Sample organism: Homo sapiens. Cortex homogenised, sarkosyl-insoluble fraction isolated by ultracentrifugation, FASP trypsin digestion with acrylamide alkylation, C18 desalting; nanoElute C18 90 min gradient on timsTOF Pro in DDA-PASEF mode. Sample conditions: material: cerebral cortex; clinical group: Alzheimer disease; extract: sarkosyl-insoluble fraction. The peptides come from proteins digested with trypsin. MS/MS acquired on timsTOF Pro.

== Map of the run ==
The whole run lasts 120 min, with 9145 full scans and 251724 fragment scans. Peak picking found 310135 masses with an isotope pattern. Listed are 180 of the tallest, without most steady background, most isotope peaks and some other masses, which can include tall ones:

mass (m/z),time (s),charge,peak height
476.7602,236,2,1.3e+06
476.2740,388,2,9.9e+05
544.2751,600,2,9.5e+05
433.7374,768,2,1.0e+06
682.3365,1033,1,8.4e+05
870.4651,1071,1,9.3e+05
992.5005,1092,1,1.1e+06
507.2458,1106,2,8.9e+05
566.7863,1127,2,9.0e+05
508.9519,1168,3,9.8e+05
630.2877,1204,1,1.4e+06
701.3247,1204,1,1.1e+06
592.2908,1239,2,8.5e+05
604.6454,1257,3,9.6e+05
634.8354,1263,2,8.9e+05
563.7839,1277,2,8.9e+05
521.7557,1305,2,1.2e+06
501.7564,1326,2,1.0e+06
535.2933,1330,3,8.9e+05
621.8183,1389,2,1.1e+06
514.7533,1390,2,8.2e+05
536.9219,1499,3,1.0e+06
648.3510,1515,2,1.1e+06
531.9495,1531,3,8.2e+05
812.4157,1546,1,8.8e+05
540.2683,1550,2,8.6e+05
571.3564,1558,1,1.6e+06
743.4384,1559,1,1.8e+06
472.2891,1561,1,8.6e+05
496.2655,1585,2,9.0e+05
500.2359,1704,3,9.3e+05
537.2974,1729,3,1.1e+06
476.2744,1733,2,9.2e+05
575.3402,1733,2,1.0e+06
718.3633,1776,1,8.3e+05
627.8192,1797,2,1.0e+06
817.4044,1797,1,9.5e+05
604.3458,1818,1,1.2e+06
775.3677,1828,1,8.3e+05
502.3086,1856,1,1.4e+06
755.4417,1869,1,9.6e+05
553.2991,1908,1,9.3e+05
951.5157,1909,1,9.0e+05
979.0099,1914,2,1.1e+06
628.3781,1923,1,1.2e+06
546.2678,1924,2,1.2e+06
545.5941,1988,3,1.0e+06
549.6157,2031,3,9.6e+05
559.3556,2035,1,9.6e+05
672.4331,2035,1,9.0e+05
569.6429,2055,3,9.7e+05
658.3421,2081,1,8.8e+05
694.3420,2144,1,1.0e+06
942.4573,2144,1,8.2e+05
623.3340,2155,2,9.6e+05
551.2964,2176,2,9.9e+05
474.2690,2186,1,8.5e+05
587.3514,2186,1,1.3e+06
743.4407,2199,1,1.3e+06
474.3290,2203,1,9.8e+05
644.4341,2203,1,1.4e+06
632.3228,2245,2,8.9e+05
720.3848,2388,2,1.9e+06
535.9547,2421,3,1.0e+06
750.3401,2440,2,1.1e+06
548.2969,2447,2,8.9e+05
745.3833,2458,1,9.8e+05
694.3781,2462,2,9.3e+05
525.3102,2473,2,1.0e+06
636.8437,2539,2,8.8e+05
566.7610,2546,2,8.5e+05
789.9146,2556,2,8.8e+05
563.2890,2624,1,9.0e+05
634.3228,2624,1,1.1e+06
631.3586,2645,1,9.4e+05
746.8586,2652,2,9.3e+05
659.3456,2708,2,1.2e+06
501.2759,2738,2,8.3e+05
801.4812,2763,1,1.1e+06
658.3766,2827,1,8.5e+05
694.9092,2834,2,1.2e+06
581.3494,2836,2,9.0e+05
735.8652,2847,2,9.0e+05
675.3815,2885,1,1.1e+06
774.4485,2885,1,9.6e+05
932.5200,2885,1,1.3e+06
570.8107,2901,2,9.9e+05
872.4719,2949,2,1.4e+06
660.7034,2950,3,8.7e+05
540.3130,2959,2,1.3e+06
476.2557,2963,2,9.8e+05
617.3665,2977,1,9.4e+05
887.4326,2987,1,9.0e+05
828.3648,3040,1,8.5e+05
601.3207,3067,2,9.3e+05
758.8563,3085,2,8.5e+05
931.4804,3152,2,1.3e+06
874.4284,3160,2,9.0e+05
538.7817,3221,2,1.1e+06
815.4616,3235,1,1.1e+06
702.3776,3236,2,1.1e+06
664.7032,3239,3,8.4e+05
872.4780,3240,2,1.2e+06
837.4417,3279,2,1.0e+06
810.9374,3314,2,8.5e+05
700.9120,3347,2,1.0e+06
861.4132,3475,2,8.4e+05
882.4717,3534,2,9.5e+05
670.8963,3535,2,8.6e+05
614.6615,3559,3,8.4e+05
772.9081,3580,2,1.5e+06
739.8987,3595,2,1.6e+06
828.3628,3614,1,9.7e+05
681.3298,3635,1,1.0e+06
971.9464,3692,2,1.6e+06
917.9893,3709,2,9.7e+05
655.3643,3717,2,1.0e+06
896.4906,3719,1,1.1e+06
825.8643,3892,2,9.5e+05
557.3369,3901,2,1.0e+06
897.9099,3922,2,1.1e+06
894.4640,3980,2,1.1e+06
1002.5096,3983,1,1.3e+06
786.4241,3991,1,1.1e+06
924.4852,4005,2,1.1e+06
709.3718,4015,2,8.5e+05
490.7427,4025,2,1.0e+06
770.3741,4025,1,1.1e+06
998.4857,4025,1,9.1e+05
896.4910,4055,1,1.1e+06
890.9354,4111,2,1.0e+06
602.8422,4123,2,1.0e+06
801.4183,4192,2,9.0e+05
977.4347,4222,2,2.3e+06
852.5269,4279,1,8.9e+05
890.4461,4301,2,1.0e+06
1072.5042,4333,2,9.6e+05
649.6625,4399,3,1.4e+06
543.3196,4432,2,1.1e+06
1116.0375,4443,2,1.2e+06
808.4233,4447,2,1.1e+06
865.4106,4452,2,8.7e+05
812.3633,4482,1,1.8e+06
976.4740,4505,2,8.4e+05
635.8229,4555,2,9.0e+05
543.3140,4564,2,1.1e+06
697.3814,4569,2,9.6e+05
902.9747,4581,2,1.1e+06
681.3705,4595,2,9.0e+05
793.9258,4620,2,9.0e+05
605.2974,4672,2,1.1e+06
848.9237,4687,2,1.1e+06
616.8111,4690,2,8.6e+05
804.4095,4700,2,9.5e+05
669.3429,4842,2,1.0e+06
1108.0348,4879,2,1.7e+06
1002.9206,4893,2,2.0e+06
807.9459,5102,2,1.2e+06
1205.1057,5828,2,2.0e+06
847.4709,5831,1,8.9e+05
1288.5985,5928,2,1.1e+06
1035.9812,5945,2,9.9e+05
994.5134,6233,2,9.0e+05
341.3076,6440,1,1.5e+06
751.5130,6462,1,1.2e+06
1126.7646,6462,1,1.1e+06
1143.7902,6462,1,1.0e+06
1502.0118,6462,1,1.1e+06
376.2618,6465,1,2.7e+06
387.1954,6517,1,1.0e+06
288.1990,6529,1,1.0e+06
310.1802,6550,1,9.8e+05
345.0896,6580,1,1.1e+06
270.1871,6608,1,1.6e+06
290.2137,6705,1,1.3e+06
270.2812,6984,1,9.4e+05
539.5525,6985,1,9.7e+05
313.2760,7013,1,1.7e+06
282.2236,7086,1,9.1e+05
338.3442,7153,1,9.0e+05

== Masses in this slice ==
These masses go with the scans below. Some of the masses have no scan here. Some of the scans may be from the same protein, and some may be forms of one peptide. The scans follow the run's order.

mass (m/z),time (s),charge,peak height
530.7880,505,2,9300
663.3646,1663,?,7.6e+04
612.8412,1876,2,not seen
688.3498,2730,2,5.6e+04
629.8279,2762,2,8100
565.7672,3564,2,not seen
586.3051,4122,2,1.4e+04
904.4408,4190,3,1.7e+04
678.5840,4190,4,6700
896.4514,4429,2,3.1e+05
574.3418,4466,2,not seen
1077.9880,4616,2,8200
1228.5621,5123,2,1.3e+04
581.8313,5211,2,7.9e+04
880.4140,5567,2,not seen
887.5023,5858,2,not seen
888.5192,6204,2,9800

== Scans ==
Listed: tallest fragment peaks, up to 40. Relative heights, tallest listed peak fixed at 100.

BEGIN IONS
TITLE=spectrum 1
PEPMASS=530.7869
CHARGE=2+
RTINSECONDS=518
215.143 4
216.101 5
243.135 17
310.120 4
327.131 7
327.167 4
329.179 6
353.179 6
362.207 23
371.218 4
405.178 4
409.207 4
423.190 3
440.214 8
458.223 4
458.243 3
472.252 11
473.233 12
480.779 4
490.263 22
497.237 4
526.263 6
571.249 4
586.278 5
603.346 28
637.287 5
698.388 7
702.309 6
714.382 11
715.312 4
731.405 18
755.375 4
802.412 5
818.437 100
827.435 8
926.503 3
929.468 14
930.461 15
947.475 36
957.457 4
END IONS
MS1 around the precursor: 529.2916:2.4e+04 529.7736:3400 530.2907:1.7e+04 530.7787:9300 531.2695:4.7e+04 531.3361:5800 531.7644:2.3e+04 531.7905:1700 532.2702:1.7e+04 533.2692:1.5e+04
Top candidate: LESQLQSQK
Conf.: confident
Ions assigned: 818.44 [y7+]; 947.48 [y8+]; 603.35 [y5+]; 362.21 [y3+]; 490.26 [y4+]; 731.41 [y6+]; 243.14 [b2+]; 930.46 [y8-NH3+]; 929.47 [y8-H2O+]; 473.23 [y4-NH3+]; 714.38 [y6-NH3+]; 472.25 [y4-H2O+]; 440.21 [b4-H2O+]; 215.14 [a2+]; 458.22 [b4+]

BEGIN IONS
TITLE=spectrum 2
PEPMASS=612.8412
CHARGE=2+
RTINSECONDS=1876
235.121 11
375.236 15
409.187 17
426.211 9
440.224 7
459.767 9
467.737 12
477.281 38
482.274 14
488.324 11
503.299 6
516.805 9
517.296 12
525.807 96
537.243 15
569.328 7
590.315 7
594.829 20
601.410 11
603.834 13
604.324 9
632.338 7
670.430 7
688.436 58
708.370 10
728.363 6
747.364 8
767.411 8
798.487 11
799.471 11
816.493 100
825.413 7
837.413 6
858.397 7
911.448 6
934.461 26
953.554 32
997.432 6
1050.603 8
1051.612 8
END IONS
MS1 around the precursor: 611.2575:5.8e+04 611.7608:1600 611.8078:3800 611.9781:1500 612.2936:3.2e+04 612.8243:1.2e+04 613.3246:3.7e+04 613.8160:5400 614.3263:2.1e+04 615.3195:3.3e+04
Top candidate: SSPHQSLLSIR
Conf.: confident
Ions assigned: 816.49 [y7+]; 525.81 [y9++]; 688.44 [y6+]; 477.28 [y8++]; 953.55 [y8+]; 409.19 [b4+]; 375.24 [y3+]; 537.24 [b5+]; 603.83 [prec-H2O++]; 517.30 [y9-NH3++]; 601.41 [y5+]; 235.12 [internal PH]; 798.49 [y7-H2O+]; 488.32 [y4+]; 799.47 [y7-NH3+]; 516.81 [y9-H2O++]; 604.32 [prec-NH3++]; 1051.61 [y9+ M+1]; 1050.60 [y9+]; 569.33 [y10++]; 670.43 [y6-H2O+]

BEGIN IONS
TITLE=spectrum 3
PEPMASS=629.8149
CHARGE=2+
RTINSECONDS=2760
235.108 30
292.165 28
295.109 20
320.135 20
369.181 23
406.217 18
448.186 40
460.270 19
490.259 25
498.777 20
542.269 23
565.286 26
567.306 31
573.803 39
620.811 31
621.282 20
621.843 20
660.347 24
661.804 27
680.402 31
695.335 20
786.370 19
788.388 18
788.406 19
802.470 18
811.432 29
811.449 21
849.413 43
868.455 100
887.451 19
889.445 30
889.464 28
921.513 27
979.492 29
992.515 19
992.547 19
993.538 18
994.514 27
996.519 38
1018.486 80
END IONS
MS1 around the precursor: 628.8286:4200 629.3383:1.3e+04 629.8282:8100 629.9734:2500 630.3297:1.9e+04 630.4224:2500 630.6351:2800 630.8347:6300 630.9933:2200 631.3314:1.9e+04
Top candidate: DFQGMLEYKK
Conf.: confident
Ions assigned: 868.46 [y7+]; 448.19 [b4+]; 996.52 [y8+]; 567.31 [y4+]; 620.81 [prec-H2O++]; 680.40 [y5+]; 235.11 [a2+]; 811.43 [y6+]; 979.49 [y8-NH3+]; 490.26 [y8-NH3++]; 621.28 [prec-NH3++]; 406.22 [y6++]

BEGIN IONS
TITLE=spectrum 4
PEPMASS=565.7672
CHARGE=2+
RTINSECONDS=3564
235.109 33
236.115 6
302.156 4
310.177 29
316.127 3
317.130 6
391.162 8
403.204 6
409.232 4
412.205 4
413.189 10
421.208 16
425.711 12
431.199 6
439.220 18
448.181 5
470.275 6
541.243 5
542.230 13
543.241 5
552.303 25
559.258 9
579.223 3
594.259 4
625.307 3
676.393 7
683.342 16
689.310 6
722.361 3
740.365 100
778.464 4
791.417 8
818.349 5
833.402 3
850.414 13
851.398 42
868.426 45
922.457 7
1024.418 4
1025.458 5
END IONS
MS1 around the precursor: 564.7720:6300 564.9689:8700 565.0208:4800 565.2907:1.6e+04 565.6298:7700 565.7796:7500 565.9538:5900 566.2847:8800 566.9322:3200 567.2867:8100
Relative to scan 3, the neutral mass is about 128.10 Da lighter. The peaks in common include scan 3's b4+. Shifted by that mass: that scan's y4+ to 439.22 (y3+ here), y5+ to 552.30 (y4+ here), y6+ to 683.34 (y5+ here), y7+ to 740.37 (y6+ here), y8+ to 868.43 (y7+ here).
Top candidate: DFQGMLEYK
Conf.: confident
Ions assigned: 740.37 [y6+]; 868.43 [y7+]; 851.40 [y7-NH3+]; 235.11 [a2+]; 310.18 [y2+]; 552.30 [y4+]; 439.22 [y3+]; 683.34 [y5+]; 421.21 [y3-H2O+]; 850.41 [y7-H2O+]; 425.71 [y7-H2O++]; 391.16 [b3+]; 431.20 [internal GMLE]; 317.13 [internal QGM]; 448.18 [b4+]; 302.16 [internal GML]; 722.36 [y6-H2O+]; 579.22 [b5+]

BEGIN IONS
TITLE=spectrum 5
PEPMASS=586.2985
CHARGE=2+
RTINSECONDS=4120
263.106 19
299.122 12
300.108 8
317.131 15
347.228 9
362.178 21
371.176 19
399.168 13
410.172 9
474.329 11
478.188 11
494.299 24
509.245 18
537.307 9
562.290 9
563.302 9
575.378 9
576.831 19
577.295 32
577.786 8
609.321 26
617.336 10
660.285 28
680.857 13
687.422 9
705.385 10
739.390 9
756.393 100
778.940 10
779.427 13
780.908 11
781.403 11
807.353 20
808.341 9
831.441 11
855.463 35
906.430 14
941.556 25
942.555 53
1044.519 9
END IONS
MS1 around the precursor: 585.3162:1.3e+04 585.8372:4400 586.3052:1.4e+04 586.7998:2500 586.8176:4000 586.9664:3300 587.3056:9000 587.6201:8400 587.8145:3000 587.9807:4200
Top candidate: QGMVFDFVTK
Conf.: confident
Ions assigned: 756.39 [y6+]; 855.46 [y7+]; 577.30 [prec-H2O++]; 660.29 [b6-H2O+]; 609.32 [y5+]; 494.30 [y4+]; 807.35 [b7-H2O+]; 317.13 [b3+]; 906.43 [b8-H2O+]; 399.17 [b4-NH3+]; 299.12 [b3-H2O+]; 347.23 [y3+]; 808.34 [b7-NH3+]; 410.17 [internal FDF]; 577.79 [prec-NH3++]

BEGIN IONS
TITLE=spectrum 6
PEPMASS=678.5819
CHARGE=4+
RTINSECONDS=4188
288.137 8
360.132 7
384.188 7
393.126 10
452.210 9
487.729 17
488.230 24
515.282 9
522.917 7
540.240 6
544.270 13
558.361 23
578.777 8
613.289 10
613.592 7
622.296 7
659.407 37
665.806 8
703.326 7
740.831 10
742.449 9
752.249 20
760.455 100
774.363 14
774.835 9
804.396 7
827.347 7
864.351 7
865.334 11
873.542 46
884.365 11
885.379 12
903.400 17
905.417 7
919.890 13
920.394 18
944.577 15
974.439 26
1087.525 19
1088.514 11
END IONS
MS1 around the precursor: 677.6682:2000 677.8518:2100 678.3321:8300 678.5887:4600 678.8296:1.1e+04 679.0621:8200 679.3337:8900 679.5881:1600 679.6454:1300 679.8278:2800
Top candidate: KKTDDDAEAIC[+71.0371]SMC[+71.0371]NALTTAQIVK
Conf.: probable
Ions assigned: 760.46 [y7+]; 873.54 [y8+]; 659.41 [y6+]; 974.44 [b9+]; 558.36 [y5+]; 1087.53 [b10+]; 920.39 [b16++ M+1]; 903.40 [b8+]; 487.73 [b9++]; 944.58 [y9+]; 774.36 [b7+]; 919.89 [b16++]; 544.27 [b10++]; 884.37 [b15++]; 393.13 [internal C[+71.0371]SM]; 452.21 [b8++]; 742.45 [y7-H2O+]; 288.14 [internal IC[+71.0371]]; 665.81 [b12-H2O++]; 613.59 [b16+++]; 703.33 [b6+]; 360.13 [internal C[+71.0371]NA]; 827.35 [b14++]

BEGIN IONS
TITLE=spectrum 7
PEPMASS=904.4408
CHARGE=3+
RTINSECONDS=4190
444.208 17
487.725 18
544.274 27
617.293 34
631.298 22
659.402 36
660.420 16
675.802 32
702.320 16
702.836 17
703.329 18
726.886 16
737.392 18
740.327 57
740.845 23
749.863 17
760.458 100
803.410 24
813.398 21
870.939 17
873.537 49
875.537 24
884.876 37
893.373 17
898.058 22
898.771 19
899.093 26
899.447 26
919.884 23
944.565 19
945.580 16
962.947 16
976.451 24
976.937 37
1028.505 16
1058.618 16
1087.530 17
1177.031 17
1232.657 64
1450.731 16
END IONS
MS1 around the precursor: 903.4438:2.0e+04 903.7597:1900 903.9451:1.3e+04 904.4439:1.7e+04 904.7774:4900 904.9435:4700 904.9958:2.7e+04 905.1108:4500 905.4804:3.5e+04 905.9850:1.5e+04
Same neutral mass as scan 6, in a different charge state and at about the same time. Recurring here: that scan's b9++, b10+, b10++, b16++, y6+, y7+, y8+ and y9+.
Top candidate: KKTDDDAEAIC[+71.0371]SMC[+71.0371]NALTTAQIVK
Conf.: probable
Ions assigned: 760.46 [y7+]; 1232.66 [y11+]; 740.33 [b13++]; 873.54 [y8+]; 659.40 [y6+]; 544.27 [b10++]; 919.88 [b16++]; 631.30 [b11++]; 898.77 [prec-NH3+++]; 944.57 [y9+]; 703.33 [b6+]; 487.73 [b9++]; 1177.03 [b21++]; 1087.53 [b10+]; 1450.73 [y13+]; 1058.62 [y10+]

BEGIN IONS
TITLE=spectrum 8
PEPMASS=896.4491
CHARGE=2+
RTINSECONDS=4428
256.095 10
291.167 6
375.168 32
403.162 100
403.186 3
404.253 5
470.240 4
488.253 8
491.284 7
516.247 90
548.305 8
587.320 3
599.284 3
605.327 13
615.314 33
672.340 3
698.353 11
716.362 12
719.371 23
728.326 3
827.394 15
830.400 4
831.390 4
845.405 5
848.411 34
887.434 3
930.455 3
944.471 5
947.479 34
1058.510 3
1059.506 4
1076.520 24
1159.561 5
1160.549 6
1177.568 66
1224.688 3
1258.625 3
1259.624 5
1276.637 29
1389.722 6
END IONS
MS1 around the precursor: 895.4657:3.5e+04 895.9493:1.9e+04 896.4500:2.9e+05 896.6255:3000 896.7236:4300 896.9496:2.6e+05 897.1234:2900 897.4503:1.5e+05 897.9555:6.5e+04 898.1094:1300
Top candidate: ESVTVEWIENGDTKGK
Conf.: probable
Ions assigned: 516.25 [internal TVEW]; 848.41 [y8+]; 719.37 [y7+]; 605.33 [y6+]; 548.31 [y5+]; 944.47 [b8+]; 831.39 [b7+]; 830.40 [y8-H2O+]; 587.32 [y6-H2O+]; 887.43 [prec-H2O++]

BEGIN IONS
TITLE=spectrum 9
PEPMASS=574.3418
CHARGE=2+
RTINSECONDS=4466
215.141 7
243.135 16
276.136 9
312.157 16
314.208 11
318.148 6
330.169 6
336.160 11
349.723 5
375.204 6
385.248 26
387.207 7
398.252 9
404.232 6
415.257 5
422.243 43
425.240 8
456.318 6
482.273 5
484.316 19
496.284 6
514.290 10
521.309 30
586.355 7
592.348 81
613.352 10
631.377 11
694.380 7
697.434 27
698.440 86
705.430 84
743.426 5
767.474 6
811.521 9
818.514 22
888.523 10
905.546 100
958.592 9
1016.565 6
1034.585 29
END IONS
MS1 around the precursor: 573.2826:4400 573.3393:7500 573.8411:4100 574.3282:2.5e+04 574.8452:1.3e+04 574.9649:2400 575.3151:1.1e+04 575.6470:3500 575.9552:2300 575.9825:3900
Top candidate: IESLIAVFQK
Conf.: confident
Ions assigned: 905.55 [y8+]; 705.43 [y6+]; 592.35 [y5+]; 422.24 [y3+]; 521.31 [y4+]; 1034.59 [y9+]; 385.25 [internal SLIA]; 818.51 [y7+]; 243.14 [b2+]; 312.16 [b3-H2O+]; 314.21 [internal SLI]; 888.52 [y8-NH3+]; 276.14 [internal FQ]; 425.24 [b4-H2O+]; 215.14 [a2+]; 404.23 [y3-H2O+]; 330.17 [b3+]; 375.20 [internal VFQ]

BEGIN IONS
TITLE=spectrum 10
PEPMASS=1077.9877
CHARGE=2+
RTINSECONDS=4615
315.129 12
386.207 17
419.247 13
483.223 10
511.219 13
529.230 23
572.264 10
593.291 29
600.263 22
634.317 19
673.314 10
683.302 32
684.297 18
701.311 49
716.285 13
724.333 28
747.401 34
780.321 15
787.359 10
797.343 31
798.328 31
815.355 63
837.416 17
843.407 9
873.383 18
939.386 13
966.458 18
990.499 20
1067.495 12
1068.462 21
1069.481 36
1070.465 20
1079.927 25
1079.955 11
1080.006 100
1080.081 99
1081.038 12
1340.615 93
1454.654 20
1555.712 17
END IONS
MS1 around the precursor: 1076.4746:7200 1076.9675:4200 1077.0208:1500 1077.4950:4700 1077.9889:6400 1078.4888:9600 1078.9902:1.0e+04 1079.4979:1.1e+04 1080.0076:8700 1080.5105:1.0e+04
Top candidate: AQDVDATNPNYEIMC[+71.0371]MIR
Conf.: confident
Ions assigned: 1340.62 [y10+]; 815.36 [b8+]; 701.31 [b7+]; 1069.48 [prec-NH3++]; 683.30 [b7-H2O+]; 797.34 [b8-H2O+]; 798.33 [b8-NH3+]; 593.29 [y4+]; 724.33 [y5+]; 529.23 [b5+]; 600.26 [b6+]; 1454.65 [y11+]; 966.46 [y7+]; 837.42 [y6+]; 1555.71 [y12+]; 511.22 [b5-H2O+]; 419.25 [y3+]; 315.13 [b3+]; 787.36 [a8+]; 673.31 [a7+]; 572.26 [a6+]

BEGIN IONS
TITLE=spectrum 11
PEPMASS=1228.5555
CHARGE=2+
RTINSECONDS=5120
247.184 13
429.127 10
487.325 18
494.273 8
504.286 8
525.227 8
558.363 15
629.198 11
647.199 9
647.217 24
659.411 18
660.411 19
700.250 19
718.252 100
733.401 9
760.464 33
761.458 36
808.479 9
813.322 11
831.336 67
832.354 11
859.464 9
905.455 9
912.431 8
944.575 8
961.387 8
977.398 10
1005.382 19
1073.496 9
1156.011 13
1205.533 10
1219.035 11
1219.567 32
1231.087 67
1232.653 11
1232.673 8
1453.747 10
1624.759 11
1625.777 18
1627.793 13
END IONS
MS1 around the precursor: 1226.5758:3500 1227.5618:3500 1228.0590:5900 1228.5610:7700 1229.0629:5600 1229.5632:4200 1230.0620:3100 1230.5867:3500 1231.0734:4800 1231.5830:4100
Against scan 6, this peptide measures about 255.20 Da lighter. Shared peaks include scan 6's y5+, y6+, y7+ and y9+.
Top candidate: TDDDAEAIC[+71.0371]SMC[+71.0371]N[+0.9840]ALTTAQIVK
Conf.: possible
Ions assigned: 718.25 [b7+]; 831.34 [b8+]; 760.46 [y7+]; 1219.57 [prec-H2O++]; 647.22 [b6+]; 700.25 [b7-H2O+]; 1005.38 [b9+]; 1625.78 [y14+]; 659.41 [y6+]; 487.33 [y4+]; 558.36 [y5+]; 629.20 [b6-H2O+]; 813.32 [b8-H2O+]; 429.13 [b4-H2O+]; 905.46 [y16++]; 944.58 [y9+]

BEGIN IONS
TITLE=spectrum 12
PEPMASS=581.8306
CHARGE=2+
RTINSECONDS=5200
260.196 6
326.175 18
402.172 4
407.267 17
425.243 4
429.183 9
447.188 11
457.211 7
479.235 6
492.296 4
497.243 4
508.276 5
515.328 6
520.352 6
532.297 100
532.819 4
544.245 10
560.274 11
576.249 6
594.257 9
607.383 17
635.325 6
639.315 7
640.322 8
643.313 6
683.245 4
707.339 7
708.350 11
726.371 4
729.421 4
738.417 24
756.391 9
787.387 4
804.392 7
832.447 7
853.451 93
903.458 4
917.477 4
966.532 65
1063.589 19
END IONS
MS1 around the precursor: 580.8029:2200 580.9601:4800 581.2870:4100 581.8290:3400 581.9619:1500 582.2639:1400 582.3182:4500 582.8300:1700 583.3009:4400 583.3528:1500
Top candidate: VPLDMSLFLK
Conf.: confident
Ions assigned: 532.30 [y9++]; 853.45 [y7+]; 966.53 [y8+]; 738.42 [y6+]; 1063.59 [y9+]; 407.27 [y3+]; 607.38 [y5+]; 447.19 [internal LDMS]; 544.25 [internal PLDMS]; 756.39 [b7+]; 457.21 [internal PLDM]; 479.24 [internal MSLF]; 643.31 [b6+]; 520.35 [y4+]; 260.20 [y2+]; 903.46 [b8+]; 425.24 [b4+]

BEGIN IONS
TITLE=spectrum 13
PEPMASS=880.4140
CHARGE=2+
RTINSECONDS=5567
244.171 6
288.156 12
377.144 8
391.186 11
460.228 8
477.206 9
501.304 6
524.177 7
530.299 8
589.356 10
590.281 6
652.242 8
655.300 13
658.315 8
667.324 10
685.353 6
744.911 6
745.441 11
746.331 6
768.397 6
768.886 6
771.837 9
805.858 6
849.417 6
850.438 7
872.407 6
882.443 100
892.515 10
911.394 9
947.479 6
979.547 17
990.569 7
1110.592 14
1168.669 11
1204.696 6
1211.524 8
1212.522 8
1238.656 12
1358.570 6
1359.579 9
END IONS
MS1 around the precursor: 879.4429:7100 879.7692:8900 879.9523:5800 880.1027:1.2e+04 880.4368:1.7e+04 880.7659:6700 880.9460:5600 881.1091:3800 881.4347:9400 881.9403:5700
Top candidate: TVSIFN[+0.9840]WDEYIEDK
Conf.: likely
Ions assigned: 288.16 [b3+]; 391.19 [y3+]; 667.32 [y5+]; 911.39 [y7+]; 771.84 [y12-NH3++]; 1359.58 [y10+]; 1212.52 [y9+]; 530.30 [b5-H2O+]; 849.42 [b7+]

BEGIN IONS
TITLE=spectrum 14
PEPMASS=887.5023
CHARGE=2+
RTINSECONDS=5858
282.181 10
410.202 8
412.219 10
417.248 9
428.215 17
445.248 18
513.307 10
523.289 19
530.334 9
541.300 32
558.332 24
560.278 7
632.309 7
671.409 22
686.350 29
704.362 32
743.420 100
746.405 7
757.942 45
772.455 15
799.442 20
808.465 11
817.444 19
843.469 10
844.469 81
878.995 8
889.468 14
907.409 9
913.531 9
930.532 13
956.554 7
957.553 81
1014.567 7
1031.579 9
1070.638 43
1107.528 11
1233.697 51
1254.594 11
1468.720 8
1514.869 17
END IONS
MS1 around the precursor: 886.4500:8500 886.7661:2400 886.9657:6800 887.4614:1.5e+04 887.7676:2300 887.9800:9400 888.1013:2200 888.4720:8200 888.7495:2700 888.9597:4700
Top candidate: SATPALYILTPFNPIR
Conf.: confident
Ions assigned: 743.42 [y6+]; 957.55 [y8+]; 844.47 [y7+]; 1233.70 [y10+]; 757.94 [y13++]; 1070.64 [y9+]; 541.30 [b6+]; 704.36 [b7+]; 686.35 [b7-H2O+]; 558.33 [internal PALYI]; 671.41 [internal PALYIL]; 799.44 [b8-H2O+]; 817.44 [b8+]; 523.29 [b6-H2O+]; 445.25 [internal PALY]; 428.22 [b5+]; 1514.87 [y13+]; 930.53 [b9+]; 808.47 [y14++]; 282.18 [internal PAL]; 513.31 [a6+]; 1031.58 [b10+]; 879.00 [prec-NH3++]; 410.20 [b5-H2O+]

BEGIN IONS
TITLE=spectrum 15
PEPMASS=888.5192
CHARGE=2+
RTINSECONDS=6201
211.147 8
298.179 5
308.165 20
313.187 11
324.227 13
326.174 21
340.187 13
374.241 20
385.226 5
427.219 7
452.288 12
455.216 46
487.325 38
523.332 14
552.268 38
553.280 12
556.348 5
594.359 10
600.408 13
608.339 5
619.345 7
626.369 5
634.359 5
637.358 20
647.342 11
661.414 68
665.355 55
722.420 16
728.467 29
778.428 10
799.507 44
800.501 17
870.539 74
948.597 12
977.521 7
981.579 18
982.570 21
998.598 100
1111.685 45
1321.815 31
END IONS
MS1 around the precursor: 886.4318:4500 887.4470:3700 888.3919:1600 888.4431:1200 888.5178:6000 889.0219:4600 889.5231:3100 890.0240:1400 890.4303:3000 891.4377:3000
Top candidate: [-18.0106]-ETLEPLIQAAQLLQVK
Conf.: likely
Ions assigned: 998.60 [y9+]; 870.54 [y8+]; 661.41 [y12++]; 665.36 [b6+]; 455.22 [b4+]; 1111.69 [y10+]; 799.51 [y7+]; 552.27 [b5+]; 487.33 [y4+]; 1321.82 [y12+]; 728.47 [y6+]; 326.17 [b3+]; 308.17 [b3-H2O+]; 637.36 [a6+]; 374.24 [y3+]; 981.58 [y9-NH3+]; 340.19 [internal LEP]; 324.23 [internal PLI]; 600.41 [y5+]; 452.29 [internal PLIQ]; 313.19 [internal IQA]; 647.34 [b6-H2O+]; 594.36 [internal PLIQAA]; 778.43 [b7+]; 977.52 [b9+]; 427.22 [a4+]; 298.18 [a3+]; 556.35 [y10++]

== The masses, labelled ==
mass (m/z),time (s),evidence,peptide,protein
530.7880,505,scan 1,LESQLQSQK,MYO5A
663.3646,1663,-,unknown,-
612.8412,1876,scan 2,SSPHQSLLSIR,SCN2A (or a close relative)
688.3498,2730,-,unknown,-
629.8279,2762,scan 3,DFQGMLEYKK,MYO5A
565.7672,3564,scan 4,DFQGMLEYK,MYO5A
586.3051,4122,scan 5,QGMVFDFVTK,SCN2A
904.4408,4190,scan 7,KKTDDDAEAIC[+71.0371]SMC[+71.0371]NALTTAQIVK,MYO5A
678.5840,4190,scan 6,KKTDDDAEAIC[+71.0371]SMC[+71.0371]NALTTAQIVK,MYO5A
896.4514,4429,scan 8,ESVTVEWIENGDTKGK,KIF2A
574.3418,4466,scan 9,IESLIAVFQK,S100A11
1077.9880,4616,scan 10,AQDVDATNPNYEIMC[+71.0371]MIR,KIF2A
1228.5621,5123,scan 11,TDDDAEAIC[+71.0371]SMC[+71.0371]N[+0.9840]ALTTAQIVK (uncertain),"MYO5A, if the peptide is right"
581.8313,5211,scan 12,VPLDMSLFLK,MYO5A
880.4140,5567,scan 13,TVSIFN[+0.9840]WDEYIEDK (uncertain),"SCN2A, if the peptide is right"
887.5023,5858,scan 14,SATPALYILTPFNPIR,SCN2A
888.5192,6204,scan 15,[-18.0106]-ETLEPLIQAAQLLQVK (uncertain),"MYO5A, if the peptide is right"

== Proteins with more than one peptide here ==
- Scans 1, 3, 4, 6, 7 and 12: 5 peptides of Unconventional myosin-Va (MYO5A, Q9Y4I1). These scans cover residues 1148-1157, 1349-1357, 1472-1481 and 1758-1781 of its 1855 residues. Scans 11 and 15 may belong here too.
- Scans 2, 5 and 14: 3 peptides of Sodium channel protein type 2 subunit alpha (SCN2A, Q99250). These scans cover residues 104-119, 553-563 and 1521-1530 of its 2005 residues. 1 of the peptides could also come from a close relative. Scan 13 may belong here too.
- Scans 8 and 10: 2 peptides of Kinesin-like protein KIF2A (KIF2A, O00139). These scans cover residues 37-52 and 185-202 of its 706 residues.